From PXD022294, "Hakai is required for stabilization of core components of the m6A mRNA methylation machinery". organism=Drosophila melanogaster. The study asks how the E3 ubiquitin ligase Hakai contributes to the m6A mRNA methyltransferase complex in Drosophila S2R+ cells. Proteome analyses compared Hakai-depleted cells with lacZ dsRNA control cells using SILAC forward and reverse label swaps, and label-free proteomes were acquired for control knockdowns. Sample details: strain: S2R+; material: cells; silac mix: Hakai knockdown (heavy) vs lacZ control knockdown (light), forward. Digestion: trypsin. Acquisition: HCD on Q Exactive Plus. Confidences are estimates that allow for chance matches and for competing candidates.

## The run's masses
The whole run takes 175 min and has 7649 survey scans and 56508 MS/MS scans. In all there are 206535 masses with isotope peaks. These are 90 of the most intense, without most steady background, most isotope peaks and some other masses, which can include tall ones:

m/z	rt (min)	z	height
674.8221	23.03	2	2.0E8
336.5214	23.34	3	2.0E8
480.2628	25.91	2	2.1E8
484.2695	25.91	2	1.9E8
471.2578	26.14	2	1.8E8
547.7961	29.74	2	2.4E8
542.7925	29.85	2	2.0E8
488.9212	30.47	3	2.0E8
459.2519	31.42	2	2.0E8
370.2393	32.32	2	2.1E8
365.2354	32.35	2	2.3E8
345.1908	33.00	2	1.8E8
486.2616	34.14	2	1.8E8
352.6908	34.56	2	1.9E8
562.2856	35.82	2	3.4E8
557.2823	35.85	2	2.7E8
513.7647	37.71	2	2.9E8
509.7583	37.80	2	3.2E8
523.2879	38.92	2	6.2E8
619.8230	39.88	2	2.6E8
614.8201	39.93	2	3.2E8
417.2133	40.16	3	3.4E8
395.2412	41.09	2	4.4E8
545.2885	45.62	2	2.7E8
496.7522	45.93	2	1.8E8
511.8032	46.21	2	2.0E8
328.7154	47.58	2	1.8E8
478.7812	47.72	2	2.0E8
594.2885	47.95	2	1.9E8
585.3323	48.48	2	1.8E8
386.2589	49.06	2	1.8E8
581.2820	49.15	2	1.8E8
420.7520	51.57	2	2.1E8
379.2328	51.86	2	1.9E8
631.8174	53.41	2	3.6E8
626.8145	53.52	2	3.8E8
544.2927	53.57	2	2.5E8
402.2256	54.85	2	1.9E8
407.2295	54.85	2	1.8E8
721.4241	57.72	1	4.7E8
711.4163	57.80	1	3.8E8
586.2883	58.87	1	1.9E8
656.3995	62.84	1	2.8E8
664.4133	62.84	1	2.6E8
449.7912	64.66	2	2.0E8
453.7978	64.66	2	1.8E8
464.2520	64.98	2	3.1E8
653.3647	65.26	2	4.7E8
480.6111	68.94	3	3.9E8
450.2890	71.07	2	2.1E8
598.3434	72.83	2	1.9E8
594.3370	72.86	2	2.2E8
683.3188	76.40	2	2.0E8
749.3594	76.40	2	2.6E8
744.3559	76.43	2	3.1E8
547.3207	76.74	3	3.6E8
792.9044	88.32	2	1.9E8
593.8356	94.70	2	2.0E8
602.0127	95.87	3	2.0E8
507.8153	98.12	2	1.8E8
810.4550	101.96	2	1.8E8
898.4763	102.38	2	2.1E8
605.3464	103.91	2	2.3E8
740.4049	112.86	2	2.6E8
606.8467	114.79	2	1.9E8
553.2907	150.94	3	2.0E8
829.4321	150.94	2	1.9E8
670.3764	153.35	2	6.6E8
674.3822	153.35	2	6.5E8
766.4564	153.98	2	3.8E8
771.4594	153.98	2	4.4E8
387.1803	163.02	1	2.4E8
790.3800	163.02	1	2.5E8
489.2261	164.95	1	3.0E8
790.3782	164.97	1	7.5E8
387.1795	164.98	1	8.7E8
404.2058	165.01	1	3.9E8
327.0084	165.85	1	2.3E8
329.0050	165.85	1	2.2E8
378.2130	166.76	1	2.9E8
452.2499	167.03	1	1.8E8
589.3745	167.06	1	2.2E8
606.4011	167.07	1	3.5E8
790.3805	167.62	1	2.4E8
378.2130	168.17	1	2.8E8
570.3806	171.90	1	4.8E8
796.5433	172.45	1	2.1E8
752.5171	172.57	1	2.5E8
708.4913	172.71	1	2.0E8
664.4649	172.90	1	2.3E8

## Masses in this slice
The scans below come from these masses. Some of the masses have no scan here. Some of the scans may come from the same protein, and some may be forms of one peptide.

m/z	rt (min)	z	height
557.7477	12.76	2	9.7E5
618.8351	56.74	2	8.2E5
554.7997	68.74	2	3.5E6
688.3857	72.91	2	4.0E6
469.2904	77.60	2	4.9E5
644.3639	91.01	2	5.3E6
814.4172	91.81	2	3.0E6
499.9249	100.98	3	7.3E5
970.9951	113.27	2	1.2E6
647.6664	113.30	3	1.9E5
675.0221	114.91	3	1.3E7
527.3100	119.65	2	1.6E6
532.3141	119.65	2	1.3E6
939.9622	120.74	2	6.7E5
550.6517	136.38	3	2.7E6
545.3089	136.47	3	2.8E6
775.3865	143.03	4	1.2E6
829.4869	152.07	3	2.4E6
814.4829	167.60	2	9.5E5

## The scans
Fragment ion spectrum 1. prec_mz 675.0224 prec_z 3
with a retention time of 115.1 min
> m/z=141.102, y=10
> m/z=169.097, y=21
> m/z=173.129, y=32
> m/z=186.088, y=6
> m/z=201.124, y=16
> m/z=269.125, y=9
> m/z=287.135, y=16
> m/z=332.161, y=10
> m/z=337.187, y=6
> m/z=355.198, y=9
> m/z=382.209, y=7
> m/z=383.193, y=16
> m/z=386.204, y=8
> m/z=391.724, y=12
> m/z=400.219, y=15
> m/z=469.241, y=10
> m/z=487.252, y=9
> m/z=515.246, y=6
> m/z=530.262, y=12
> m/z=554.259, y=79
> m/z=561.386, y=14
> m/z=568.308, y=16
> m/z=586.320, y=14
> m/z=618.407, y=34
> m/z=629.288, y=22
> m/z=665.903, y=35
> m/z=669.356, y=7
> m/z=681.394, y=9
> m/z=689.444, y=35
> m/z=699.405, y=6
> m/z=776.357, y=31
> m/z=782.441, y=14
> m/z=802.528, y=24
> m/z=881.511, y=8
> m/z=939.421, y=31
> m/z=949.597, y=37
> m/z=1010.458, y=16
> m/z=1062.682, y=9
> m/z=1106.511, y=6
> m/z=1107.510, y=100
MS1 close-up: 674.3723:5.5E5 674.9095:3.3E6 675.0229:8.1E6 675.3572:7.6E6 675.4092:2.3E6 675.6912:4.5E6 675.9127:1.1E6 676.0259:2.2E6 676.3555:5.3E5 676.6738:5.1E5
Ion assignments: -
Candidate peptides: no reliable match

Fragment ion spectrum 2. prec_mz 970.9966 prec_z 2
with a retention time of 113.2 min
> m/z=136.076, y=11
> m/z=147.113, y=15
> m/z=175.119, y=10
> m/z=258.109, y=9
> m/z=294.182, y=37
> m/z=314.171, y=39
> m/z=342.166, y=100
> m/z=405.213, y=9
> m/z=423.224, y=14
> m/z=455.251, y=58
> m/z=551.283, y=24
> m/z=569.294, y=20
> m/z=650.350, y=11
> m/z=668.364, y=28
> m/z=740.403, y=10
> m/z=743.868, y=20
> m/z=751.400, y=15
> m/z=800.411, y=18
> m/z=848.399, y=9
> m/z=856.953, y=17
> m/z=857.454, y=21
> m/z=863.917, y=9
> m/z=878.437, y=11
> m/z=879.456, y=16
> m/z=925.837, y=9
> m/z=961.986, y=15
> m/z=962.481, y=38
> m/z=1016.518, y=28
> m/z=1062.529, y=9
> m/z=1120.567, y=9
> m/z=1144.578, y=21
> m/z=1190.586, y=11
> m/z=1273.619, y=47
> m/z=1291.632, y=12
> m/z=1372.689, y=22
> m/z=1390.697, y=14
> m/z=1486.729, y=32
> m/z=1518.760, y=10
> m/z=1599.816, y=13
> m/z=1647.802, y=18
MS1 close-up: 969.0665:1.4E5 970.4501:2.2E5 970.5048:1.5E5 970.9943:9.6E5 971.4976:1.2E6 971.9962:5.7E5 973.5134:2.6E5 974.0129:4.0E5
Ion assignments:
* 147.11 = y1
* 294.18 = y2
* 423.22 = y3
* 551.28 = y4
* 650.35 = y5
* 751.40 = y6
* 879.46 = y7
* 1016.52 = y8
* 1144.58 = y9
* 1273.62 = y10
* 1372.69 = y11
* 1486.73 = y12
* 743.87 = y12^2
* 1599.82 = y13
* 800.41 = y13^2
* 856.95 = y14^2
* 342.17 = b3
* 455.25 = b4
* 569.29 = b5
* 668.36 = b6
* 1062.53 = b9
* 1190.59 = b10
* 1291.63 = b11
* 1390.70 = b12
* 1518.76 = b13
* 1647.80 = b14
* 405.21 = y3-H2O
* 314.17 = a3
* 961.99 = p-H2O^2
* 962.48 = p-NH3^2
* 258.11 = EQ internal
* 857.45 = y14^2 iso1
Candidate peptides:
- [+42.0106]-ADILNVEQHQTVQEFK (near certain, 99%)

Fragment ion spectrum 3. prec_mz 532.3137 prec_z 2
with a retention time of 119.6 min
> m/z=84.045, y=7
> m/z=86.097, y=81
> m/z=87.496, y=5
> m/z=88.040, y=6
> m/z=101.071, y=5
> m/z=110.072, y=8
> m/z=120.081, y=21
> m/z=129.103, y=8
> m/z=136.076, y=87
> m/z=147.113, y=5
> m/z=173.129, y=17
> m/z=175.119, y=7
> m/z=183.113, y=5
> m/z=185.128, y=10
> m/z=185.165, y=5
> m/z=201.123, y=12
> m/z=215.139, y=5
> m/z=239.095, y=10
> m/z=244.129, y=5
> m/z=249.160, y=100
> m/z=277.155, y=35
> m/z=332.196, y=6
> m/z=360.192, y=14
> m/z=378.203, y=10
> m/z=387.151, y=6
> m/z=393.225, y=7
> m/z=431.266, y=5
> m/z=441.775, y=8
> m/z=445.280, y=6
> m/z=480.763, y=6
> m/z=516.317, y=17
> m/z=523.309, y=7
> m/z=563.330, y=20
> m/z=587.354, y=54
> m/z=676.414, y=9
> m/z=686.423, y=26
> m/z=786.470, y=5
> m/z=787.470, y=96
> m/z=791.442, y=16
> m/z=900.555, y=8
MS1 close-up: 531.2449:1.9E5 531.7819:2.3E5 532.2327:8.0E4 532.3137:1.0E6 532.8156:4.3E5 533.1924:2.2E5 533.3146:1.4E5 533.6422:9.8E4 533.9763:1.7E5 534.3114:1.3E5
Ion assignments:
* 185.13 = y1
* 332.20 = y2
* 445.28 = y3
* 516.32 = y4
* 587.35 = y5
* 686.42 = y6
* 787.47 = y7
* 900.56 = y8
* 277.16 = b2
* 378.20 = b3
* 441.78 = y8-H2O^2
* 360.19 = b3-H2O
* 249.16 = a2
* 523.31 = p-H2O^2
* 173.13 = TV-CO internal
* 183.11 = TV-H2O internal
* 201.12 = TV internal
* 215.14 = LT internal
* 86.10 = immonium L/I
* 120.08 = immonium F
* 136.08 = immonium Y
Candidate peptides:
- YLTVAAIFR[+10.0083] (near certain, 99%)

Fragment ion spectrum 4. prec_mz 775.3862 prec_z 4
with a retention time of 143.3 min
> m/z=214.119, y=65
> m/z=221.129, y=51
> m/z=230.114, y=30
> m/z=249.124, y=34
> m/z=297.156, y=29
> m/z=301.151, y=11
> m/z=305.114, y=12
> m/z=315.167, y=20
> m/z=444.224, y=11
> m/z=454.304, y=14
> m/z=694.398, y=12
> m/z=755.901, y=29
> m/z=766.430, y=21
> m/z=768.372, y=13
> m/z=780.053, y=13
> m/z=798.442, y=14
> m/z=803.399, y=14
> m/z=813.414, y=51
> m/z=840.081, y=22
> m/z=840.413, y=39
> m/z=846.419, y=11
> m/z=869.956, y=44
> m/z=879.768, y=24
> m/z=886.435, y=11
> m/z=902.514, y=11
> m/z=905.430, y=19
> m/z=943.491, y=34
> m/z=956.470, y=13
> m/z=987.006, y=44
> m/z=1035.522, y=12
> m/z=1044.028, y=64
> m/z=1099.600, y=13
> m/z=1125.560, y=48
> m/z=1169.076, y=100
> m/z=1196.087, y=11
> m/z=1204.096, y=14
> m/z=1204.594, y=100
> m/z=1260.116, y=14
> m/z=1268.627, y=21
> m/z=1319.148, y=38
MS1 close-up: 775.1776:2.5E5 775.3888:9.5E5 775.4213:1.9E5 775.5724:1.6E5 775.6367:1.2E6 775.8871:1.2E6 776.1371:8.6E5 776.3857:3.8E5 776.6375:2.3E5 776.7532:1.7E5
Ion assignments: -
Candidate peptides: unknown

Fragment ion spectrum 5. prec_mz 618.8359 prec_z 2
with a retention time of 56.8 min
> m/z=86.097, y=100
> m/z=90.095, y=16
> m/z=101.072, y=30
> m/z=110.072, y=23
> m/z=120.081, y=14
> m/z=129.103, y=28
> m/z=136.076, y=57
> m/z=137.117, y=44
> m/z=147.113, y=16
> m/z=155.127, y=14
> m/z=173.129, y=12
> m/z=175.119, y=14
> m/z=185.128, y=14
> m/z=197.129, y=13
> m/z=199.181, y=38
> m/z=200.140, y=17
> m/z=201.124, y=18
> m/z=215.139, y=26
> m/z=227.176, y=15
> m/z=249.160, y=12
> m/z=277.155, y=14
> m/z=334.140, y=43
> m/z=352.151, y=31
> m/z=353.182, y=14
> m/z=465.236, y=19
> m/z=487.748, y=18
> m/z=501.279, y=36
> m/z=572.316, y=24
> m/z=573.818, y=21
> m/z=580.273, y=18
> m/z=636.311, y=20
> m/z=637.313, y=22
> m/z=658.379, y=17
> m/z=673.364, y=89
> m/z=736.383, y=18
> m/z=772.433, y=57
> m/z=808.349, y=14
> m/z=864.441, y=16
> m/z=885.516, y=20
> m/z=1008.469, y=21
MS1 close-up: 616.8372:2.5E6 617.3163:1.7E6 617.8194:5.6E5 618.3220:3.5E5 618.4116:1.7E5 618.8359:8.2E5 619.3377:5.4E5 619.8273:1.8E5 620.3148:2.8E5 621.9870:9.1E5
Ion assignments:
* 175.12 = y1
* 501.28 = y4
* 572.32 = y5
* 673.36 = y6
* 772.43 = y7
* 885.52 = y8
* 352.15 = b3
* 465.24 = b4
* 736.38 = b7
* 334.14 = b3-H2O
* 173.13 = VT-CO internal
* 201.12 = VT internal
* 249.16 = YL-CO internal
* 277.16 = YL internal
* 86.10 = immonium L/I
* 101.07 = immonium Q
* 136.08 = immonium Y
Candidate peptides:
- STYLVTAPQTR (near certain, 99%)

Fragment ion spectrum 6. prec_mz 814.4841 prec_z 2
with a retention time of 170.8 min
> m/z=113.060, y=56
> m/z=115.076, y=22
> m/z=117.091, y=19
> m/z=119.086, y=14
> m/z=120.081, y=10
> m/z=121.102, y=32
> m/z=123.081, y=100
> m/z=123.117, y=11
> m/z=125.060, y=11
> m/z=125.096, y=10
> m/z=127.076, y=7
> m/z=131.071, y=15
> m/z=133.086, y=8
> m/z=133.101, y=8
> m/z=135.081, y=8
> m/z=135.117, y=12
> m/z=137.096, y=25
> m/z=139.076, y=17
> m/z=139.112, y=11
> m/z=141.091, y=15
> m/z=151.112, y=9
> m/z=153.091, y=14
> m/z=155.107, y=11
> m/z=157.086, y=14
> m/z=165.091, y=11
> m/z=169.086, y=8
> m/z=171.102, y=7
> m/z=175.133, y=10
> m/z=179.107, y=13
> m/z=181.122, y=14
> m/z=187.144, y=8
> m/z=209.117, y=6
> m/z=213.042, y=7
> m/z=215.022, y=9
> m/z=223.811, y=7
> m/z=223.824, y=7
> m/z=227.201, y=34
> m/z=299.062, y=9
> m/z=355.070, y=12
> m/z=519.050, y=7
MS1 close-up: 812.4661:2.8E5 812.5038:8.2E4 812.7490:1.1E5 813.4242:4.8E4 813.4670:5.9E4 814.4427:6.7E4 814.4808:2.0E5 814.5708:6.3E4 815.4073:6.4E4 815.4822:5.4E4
Ion assignments: -
Candidate peptides: no confident match

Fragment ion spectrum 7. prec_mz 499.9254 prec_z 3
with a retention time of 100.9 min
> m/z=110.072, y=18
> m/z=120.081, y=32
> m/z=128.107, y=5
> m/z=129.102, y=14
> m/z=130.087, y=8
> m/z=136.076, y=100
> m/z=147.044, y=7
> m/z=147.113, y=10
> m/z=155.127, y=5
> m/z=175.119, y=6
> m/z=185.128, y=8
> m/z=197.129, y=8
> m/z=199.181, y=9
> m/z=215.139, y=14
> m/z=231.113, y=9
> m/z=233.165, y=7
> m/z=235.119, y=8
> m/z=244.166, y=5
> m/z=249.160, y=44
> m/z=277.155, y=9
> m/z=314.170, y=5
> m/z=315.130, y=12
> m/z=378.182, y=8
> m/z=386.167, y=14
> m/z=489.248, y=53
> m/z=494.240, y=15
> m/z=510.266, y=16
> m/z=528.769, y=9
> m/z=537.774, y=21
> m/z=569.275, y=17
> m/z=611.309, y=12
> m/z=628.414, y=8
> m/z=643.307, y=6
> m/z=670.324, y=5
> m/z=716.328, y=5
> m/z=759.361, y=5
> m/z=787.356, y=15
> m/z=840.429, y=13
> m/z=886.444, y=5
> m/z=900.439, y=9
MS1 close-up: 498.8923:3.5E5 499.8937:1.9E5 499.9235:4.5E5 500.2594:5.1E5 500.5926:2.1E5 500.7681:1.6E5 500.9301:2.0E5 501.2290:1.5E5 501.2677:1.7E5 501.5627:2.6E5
Ion assignments:
* 147.11 = y1
* 569.28 = y4
* 670.32 = y5
* 840.43 = y7
* 489.25 = y8^2
* 537.77 = y9^2
* 611.31 = y10^2
* 277.16 = b2
* 129.10 = y1-H2O
* 130.09 = y1-NH3
* 528.77 = y9-H2O^2
* 249.16 = a2
* 197.13 = IT-H2O internal
* 215.14 = IT internal
* 235.12 = PH internal
* 110.07 = immonium H
* 120.08 = immonium F
* 136.08 = immonium Y
Candidate peptides:
- YLFPHGITPPC[+125.0477]K (near certain, 99%)

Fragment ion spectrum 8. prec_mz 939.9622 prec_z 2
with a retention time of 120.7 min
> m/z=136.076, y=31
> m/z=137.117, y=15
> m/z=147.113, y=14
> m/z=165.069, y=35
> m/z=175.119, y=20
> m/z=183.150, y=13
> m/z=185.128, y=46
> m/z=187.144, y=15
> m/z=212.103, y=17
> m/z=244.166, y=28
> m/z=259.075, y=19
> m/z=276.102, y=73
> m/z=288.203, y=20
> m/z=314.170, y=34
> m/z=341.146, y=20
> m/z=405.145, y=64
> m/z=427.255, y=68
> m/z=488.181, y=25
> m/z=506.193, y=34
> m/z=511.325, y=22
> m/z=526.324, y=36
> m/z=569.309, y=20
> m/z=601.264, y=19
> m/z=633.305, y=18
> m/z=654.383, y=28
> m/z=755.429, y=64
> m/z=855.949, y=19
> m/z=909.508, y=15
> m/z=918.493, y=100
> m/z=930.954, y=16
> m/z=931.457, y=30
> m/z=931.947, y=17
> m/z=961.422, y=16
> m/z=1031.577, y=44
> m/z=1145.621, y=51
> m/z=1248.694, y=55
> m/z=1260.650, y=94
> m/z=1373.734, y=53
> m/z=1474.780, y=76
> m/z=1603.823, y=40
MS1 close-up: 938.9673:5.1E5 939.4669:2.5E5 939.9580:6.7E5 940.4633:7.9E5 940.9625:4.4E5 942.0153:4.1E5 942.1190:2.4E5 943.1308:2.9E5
Ion assignments:
* 185.13 = y1
* 314.17 = y2
* 427.26 = y3
* 526.32 = y4
* 654.38 = y5
* 755.43 = y6
* 918.49 = y7
* 1031.58 = y8
* 1145.62 = y9
* 1260.65 = y10
* 1373.73 = y11
* 1474.78 = y12
* 1603.82 = y13
* 276.10 = b2
* 405.15 = b3
* 506.19 = b4
* 212.10 = b2-CH4SO
* 259.08 = b2-NH3
* 341.15 = b3-CH4SO
* 488.18 = b4-H2O
* 601.26 = b5-H2O
* 930.95 = p-H2O^2
* 931.46 = p-NH3^2
* 136.08 = immonium Y
Candidate peptides:
- M[+15.9949]QETLDNLYTQVIER[+10.0083] (near certain, 99%)

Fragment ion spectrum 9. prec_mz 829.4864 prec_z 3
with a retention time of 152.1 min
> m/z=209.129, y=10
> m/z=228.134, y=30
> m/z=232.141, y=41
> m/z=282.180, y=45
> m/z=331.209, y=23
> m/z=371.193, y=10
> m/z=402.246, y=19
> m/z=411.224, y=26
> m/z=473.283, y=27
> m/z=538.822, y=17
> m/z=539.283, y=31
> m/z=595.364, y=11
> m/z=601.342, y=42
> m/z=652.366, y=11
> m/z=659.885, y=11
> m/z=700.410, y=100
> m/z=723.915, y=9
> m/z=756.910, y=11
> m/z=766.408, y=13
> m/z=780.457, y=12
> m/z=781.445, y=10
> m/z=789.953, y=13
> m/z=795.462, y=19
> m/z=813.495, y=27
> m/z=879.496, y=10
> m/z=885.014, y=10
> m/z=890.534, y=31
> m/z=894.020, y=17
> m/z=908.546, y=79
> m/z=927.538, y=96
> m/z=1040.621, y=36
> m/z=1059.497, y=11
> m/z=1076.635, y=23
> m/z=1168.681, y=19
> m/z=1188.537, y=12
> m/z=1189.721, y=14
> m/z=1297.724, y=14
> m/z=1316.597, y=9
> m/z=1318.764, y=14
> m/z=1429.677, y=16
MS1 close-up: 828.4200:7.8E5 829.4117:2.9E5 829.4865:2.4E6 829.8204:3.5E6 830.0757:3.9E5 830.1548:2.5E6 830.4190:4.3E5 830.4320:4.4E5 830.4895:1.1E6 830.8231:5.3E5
Ion assignments: -
Candidate peptides: not identified

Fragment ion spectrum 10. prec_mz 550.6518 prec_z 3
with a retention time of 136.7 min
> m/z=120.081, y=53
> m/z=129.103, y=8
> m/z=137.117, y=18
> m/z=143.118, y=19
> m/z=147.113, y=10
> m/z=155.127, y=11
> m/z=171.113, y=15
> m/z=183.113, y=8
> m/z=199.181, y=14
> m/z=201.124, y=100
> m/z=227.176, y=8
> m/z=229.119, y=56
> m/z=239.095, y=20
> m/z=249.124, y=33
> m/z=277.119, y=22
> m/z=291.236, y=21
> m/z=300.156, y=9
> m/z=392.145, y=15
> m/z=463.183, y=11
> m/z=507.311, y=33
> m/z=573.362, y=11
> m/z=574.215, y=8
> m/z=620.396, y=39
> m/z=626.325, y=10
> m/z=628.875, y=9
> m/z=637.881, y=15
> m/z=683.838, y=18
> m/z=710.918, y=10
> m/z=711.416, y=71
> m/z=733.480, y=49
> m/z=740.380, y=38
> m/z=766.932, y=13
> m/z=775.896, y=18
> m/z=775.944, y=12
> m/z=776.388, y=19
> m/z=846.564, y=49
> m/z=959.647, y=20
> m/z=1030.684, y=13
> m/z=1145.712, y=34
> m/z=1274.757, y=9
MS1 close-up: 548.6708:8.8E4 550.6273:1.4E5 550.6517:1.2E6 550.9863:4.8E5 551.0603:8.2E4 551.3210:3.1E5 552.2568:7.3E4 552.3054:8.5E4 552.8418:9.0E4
Ion assignments:
* 155.13 = y1
* 291.24 = y2
* 620.40 = y5
* 733.48 = y6
* 846.56 = y7
* 137.12 = y1-H2O
* 171.11 = a2
* 120.08 = immonium F
Candidate peptides:
- TPFTTQQLLSLEK[+8.0142]K[+8.0142] (likely, 75%)
- anything else (long shot, 25%)

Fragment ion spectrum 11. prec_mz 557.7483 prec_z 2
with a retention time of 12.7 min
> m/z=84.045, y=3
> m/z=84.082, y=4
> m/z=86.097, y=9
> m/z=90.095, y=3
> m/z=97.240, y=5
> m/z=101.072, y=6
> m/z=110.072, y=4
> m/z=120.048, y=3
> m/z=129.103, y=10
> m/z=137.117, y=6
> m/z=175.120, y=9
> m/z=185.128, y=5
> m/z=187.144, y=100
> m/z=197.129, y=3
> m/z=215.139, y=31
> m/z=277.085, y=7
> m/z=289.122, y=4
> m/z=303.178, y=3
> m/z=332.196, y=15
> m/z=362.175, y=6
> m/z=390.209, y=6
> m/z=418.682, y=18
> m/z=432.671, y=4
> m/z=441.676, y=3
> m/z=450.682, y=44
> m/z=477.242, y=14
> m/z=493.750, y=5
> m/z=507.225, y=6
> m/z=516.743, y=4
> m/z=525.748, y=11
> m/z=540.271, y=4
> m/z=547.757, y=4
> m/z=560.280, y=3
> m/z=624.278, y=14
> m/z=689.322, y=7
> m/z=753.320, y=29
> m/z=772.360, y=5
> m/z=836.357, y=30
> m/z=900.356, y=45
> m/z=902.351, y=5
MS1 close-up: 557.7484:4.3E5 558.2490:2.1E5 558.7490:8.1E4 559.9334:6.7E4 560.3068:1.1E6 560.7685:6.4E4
Ion assignments:
* 175.12 = y1
* 303.18 = y2
* 390.21 = y3
* 477.24 = y4
* 624.28 = y5
* 753.32 = y6
* 900.36 = y7
* 450.68 = y7^2
* 507.23 = y8^2
* 215.14 = b2
* 362.18 = b3
* 560.28 = y5-CH4SO
* 689.32 = y6-CH4SO
* 836.36 = y7-CH4SO
* 418.68 = y7-CH4SO^2
* 441.68 = y7-H2O^2
* 197.13 = b2-H2O
* 187.14 = a2
* 525.75 = p-CH4SO^2
* 277.09 = M[+15.9949]E internal
* 84.05 = immonium E-H2O
* 86.10 = immonium L/I
* 101.07 = immonium Q
Candidate peptides:
- TIM[+15.9949]EM[+15.9949]SSQR (near certain, 99%)

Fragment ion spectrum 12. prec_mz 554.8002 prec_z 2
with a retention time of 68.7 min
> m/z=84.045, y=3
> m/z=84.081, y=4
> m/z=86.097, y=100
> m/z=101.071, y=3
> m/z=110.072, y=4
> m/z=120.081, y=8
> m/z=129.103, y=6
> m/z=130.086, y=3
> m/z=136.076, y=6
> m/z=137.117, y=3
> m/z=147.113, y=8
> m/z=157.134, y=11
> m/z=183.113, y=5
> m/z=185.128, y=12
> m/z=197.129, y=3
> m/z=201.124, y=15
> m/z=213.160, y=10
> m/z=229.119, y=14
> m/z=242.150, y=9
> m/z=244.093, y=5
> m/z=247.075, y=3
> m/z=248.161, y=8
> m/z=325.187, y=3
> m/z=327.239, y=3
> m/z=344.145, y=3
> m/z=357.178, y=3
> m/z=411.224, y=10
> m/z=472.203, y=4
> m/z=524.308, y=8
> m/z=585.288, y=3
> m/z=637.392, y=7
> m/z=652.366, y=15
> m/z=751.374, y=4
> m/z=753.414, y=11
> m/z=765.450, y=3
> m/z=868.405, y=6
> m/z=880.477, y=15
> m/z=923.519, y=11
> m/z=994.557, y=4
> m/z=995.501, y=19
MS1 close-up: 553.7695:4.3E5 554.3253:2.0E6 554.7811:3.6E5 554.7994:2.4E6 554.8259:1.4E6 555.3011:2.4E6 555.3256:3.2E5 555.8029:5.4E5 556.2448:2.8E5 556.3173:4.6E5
Ion assignments:
* 147.11 = y1
* 248.16 = y2
* 411.22 = y3
* 524.31 = y4
* 637.39 = y5
* 765.45 = y6
* 880.48 = y7
* 995.50 = y8
* 229.12 = b2
* 344.15 = b3
* 472.20 = b4
* 585.29 = b5
* 129.10 = y1-H2O
* 130.09 = y1-NH3
* 201.12 = a2
* 242.15 = QI internal
* 244.09 = DQ internal
* 357.18 = DQI internal
* 84.05 = immonium Q-NH3
* 84.08 = immonium K-NH3
* 86.10 = immonium L/I
* 101.07 = immonium Q
* 136.08 = immonium Y
Candidate peptides:
- IDDQILYTK (near certain, 99%)

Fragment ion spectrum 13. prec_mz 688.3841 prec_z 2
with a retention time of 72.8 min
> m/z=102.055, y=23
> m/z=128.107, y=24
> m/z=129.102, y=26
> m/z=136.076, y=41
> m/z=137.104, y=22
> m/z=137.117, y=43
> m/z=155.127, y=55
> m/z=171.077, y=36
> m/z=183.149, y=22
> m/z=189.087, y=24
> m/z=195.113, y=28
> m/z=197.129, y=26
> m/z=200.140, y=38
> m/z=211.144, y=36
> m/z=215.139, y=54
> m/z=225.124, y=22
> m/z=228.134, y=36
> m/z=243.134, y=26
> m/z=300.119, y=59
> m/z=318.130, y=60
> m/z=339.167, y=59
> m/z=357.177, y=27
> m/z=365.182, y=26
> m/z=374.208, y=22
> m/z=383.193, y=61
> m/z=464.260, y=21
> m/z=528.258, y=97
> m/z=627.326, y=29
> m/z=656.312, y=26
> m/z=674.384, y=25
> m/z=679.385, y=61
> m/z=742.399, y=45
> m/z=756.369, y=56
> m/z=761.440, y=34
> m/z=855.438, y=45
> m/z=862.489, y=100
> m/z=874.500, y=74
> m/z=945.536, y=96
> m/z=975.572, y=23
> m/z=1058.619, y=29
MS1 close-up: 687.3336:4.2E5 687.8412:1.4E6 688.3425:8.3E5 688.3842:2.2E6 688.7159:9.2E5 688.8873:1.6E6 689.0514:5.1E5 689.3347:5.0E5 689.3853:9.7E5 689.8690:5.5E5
Ion assignments:
* 674.38 = y6
* 874.50 = y8
* 945.54 = y9
* 1058.62 = y10
* 189.09 = b2
* 318.13 = b3
* 129.10 = y1-H2O
* 171.08 = b2-H2O
* 300.12 = b3-H2O
* 102.06 = immonium E
Candidate peptides:
- STEIASIQNATLK (very likely, 85%)
- anything else (long shot, 15%)

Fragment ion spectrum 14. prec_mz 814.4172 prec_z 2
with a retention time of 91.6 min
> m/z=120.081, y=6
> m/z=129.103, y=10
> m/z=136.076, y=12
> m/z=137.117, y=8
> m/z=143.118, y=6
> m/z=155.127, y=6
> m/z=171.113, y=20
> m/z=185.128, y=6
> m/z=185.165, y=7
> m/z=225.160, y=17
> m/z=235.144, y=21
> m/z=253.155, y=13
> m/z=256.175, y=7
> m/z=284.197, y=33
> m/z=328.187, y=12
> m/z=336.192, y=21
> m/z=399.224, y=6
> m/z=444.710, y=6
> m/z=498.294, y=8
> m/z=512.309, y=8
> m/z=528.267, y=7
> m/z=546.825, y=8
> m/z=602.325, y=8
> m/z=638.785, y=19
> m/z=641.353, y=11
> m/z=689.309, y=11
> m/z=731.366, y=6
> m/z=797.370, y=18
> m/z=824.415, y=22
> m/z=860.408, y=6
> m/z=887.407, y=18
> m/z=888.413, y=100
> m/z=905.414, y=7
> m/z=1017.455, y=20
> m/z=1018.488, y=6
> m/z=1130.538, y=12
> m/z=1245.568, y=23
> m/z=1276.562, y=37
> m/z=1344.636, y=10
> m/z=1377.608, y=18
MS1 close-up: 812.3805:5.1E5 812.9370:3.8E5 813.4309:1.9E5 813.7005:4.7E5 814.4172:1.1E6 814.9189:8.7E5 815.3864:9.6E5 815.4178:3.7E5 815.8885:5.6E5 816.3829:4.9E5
Ion assignments:
* 185.13 = y1
* 888.41 = y8
* 444.71 = y8^2
* 1017.46 = y9
* 1130.54 = y10
* 1245.57 = y11
* 171.11 = b2
* 284.20 = b3
* 498.29 = b5
* 1344.64 = b13
* 824.42 = y8-CH4SO
* 143.12 = a2
* 328.19 = LVD internal
Candidate peptides:
- AVLVDLEPGTM[+15.9949]DSVR[+10.0083] (very likely, 95%)

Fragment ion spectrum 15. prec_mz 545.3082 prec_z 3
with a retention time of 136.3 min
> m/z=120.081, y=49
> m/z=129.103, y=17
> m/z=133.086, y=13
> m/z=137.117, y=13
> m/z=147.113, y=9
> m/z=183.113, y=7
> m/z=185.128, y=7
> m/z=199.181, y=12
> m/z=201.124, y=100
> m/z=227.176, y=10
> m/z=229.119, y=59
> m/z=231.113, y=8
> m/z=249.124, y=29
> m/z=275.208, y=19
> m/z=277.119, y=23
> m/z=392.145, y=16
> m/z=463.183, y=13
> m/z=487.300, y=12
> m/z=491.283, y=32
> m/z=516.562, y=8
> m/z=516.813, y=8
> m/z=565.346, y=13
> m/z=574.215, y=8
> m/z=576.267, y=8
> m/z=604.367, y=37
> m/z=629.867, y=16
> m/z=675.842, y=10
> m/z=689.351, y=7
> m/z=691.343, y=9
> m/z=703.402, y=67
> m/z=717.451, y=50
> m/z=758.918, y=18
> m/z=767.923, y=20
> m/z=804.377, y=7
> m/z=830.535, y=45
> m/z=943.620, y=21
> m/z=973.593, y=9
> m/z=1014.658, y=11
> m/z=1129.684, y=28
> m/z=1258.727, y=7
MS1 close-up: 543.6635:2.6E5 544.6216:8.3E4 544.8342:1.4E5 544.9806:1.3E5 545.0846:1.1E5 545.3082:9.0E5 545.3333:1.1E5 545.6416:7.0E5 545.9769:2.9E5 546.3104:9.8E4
Ion assignments:
* 147.11 = y1
* 275.21 = y2
* 604.37 = y5
* 717.45 = y6
* 830.54 = y7
* 129.10 = y1-H2O
* 120.08 = immonium F
Candidate peptides:
- TPFTTQQLLSLEKK (likely, 80%)
- anything else (long shot, 20%)

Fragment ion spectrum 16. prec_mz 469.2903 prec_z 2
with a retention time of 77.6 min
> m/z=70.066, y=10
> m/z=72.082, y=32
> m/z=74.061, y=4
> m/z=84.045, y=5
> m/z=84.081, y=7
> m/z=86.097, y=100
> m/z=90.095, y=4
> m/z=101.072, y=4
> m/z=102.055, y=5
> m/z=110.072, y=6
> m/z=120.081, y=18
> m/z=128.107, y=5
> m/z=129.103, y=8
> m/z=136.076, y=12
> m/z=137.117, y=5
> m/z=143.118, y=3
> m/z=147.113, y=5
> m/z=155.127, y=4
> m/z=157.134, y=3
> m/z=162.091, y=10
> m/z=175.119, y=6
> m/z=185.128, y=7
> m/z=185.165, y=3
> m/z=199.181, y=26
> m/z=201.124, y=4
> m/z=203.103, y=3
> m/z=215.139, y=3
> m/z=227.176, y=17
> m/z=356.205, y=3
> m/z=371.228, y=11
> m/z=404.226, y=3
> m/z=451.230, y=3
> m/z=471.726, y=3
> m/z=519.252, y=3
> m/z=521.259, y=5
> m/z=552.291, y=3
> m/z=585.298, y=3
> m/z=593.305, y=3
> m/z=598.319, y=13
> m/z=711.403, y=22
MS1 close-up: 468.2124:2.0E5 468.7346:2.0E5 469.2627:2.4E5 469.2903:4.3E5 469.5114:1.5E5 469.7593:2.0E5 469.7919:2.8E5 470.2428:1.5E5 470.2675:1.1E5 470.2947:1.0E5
Ion assignments:
* 185.13 = y1
* 598.32 = y5
* 711.40 = y6
* 356.21 = y6^2
* 227.18 = b2
* 199.18 = a2
* 84.05 = immonium E-H2O
* 86.10 = immonium L/I
* 102.06 = immonium E
Candidate peptides:
- LLIGNLER[+10.0083] (long shot, 35%)
- anything else (likely, 65%)

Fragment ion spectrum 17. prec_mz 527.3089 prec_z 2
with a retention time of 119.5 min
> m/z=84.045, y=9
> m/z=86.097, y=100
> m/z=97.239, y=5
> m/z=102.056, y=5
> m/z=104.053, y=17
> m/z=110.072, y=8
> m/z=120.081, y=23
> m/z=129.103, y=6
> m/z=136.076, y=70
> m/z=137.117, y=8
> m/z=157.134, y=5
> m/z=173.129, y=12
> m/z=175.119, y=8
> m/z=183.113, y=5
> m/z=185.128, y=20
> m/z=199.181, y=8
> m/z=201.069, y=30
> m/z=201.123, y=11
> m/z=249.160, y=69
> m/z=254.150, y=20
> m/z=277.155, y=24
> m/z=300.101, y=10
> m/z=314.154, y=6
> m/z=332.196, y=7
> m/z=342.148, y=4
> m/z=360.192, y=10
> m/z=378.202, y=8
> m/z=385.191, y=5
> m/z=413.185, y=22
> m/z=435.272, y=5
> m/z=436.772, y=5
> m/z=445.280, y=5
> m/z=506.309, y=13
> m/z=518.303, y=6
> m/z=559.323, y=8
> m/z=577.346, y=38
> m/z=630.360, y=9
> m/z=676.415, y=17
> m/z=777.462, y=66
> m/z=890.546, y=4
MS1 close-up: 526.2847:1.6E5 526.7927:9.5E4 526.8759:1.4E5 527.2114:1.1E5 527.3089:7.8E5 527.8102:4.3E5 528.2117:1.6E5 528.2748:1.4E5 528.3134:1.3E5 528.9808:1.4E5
Relative to scan 3, the neutral mass is about 10.01 Da lighter. Recurring here: that scan's b2 and b3. Shifted by that mass: scan 3's y1 to 175.12, y3 to 435.27, y4 to 506.31, y5 to 577.35, y6 to 676.42.
Ion assignments:
* 175.12 = y1
* 435.27 = y3
* 506.31 = y4
* 577.35 = y5
* 676.42 = y6
* 777.46 = y7
* 890.55 = y8
* 277.16 = b2
* 378.20 = b3
* 436.77 = y8-H2O^2
* 360.19 = b3-H2O
* 249.16 = a2
* 518.30 = p-H2O^2
* 157.13 = AI-CO internal
* 173.13 = TV-CO internal
* 183.11 = TV-H2O internal
* 185.13 = AI internal
* 201.12 = TV internal
* 332.20 = AIF internal
* 86.10 = immonium L/I
* 120.08 = immonium F
* 136.08 = immonium Y
Candidate peptides:
- YLTVAAIFR (near certain, 99%)

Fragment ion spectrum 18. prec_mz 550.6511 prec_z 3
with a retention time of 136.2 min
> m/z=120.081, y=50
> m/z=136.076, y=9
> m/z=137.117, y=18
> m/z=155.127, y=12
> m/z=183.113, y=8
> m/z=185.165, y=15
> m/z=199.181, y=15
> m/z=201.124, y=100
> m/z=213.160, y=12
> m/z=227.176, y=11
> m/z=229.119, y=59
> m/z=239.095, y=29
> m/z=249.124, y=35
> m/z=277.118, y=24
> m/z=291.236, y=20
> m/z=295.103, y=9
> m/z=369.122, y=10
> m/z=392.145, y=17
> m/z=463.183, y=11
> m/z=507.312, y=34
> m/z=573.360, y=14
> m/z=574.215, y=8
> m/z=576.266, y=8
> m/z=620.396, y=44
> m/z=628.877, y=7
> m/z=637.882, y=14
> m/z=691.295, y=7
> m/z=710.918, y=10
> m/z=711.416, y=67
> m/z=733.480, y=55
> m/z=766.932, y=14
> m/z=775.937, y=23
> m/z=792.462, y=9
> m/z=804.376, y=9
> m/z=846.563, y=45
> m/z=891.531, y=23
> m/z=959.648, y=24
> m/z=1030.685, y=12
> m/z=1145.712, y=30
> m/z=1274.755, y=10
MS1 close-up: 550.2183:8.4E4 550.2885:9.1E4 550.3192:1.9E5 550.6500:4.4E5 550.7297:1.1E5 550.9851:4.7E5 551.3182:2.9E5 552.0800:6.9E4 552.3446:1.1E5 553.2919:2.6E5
Ion assignments:
* 155.13 = y1
* 291.24 = y2
* 620.40 = y5
* 733.48 = y6
* 846.56 = y7
* 137.12 = y1-H2O
* 120.08 = immonium F
Candidate peptides:
- TPFTTQQLLSLEK[+8.0142]K[+8.0142] (likely, 70%)
- anything else (long shot, 30%)

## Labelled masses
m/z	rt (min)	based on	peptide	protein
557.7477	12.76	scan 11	TIM[+15.9949]EM[+15.9949]SSQR	Taf7
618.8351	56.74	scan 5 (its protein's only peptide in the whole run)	STYLVTAPQTR	GalT1 (rests on one peptide)
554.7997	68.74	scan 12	IDDQILYTK	Taf7
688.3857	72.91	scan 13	STEIASIQNATLK	Taf7
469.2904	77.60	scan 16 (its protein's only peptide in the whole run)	LLIGNLER[+10.0083] (only a guess)	hrg, if the peptide is right (rests on one peptide)
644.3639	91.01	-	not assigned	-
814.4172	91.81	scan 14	AVLVDLEPGTM[+15.9949]DSVR[+10.0083]	betaTub56D
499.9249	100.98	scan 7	YLFPHGITPPC[+125.0477]K	Taf7
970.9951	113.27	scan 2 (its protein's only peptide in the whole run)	[+42.0106]-ADILNVEQHQTVQEFK	Fim (rests on one peptide)
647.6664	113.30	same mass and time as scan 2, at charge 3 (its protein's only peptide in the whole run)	[+42.0106]-ADILNVEQHQTVQEFK	Fim (rests on one peptide)
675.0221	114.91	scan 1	not assigned	-
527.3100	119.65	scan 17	YLTVAAIFR	betaTub56D (or a close relative)
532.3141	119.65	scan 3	YLTVAAIFR[+10.0083]	betaTub56D (or a close relative)
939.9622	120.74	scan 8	M[+15.9949]QETLDNLYTQVIER[+10.0083]	Taf7
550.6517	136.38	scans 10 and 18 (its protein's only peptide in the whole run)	TPFTTQQLLSLEK[+8.0142]K[+8.0142] (uncertain)	Dr, if the peptide is right (rests on one peptide)
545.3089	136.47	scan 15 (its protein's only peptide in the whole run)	TPFTTQQLLSLEKK (uncertain)	Dr, if the peptide is right (rests on one peptide)
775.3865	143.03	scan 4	not assigned	-
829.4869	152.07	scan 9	not assigned	-
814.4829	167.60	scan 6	not assigned	-

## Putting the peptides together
- Scans 3, 14 and 17: 2 peptides of Tubulin beta-1 chain (betaTub56D, Q24560). These scans cover residues 63-77 and 310-318 of its 447 residues. 1 of the peptides could also come from a close relative.
- Scans 7, 8, 11, 12 and 13: 5 peptides of Transcription initiation factor TFIID subunit 7 (Taf7, Q9VHY5). These scans cover residues 99-107, 166-177, 257-265, 437-449 and 452-466 of its 479 residues.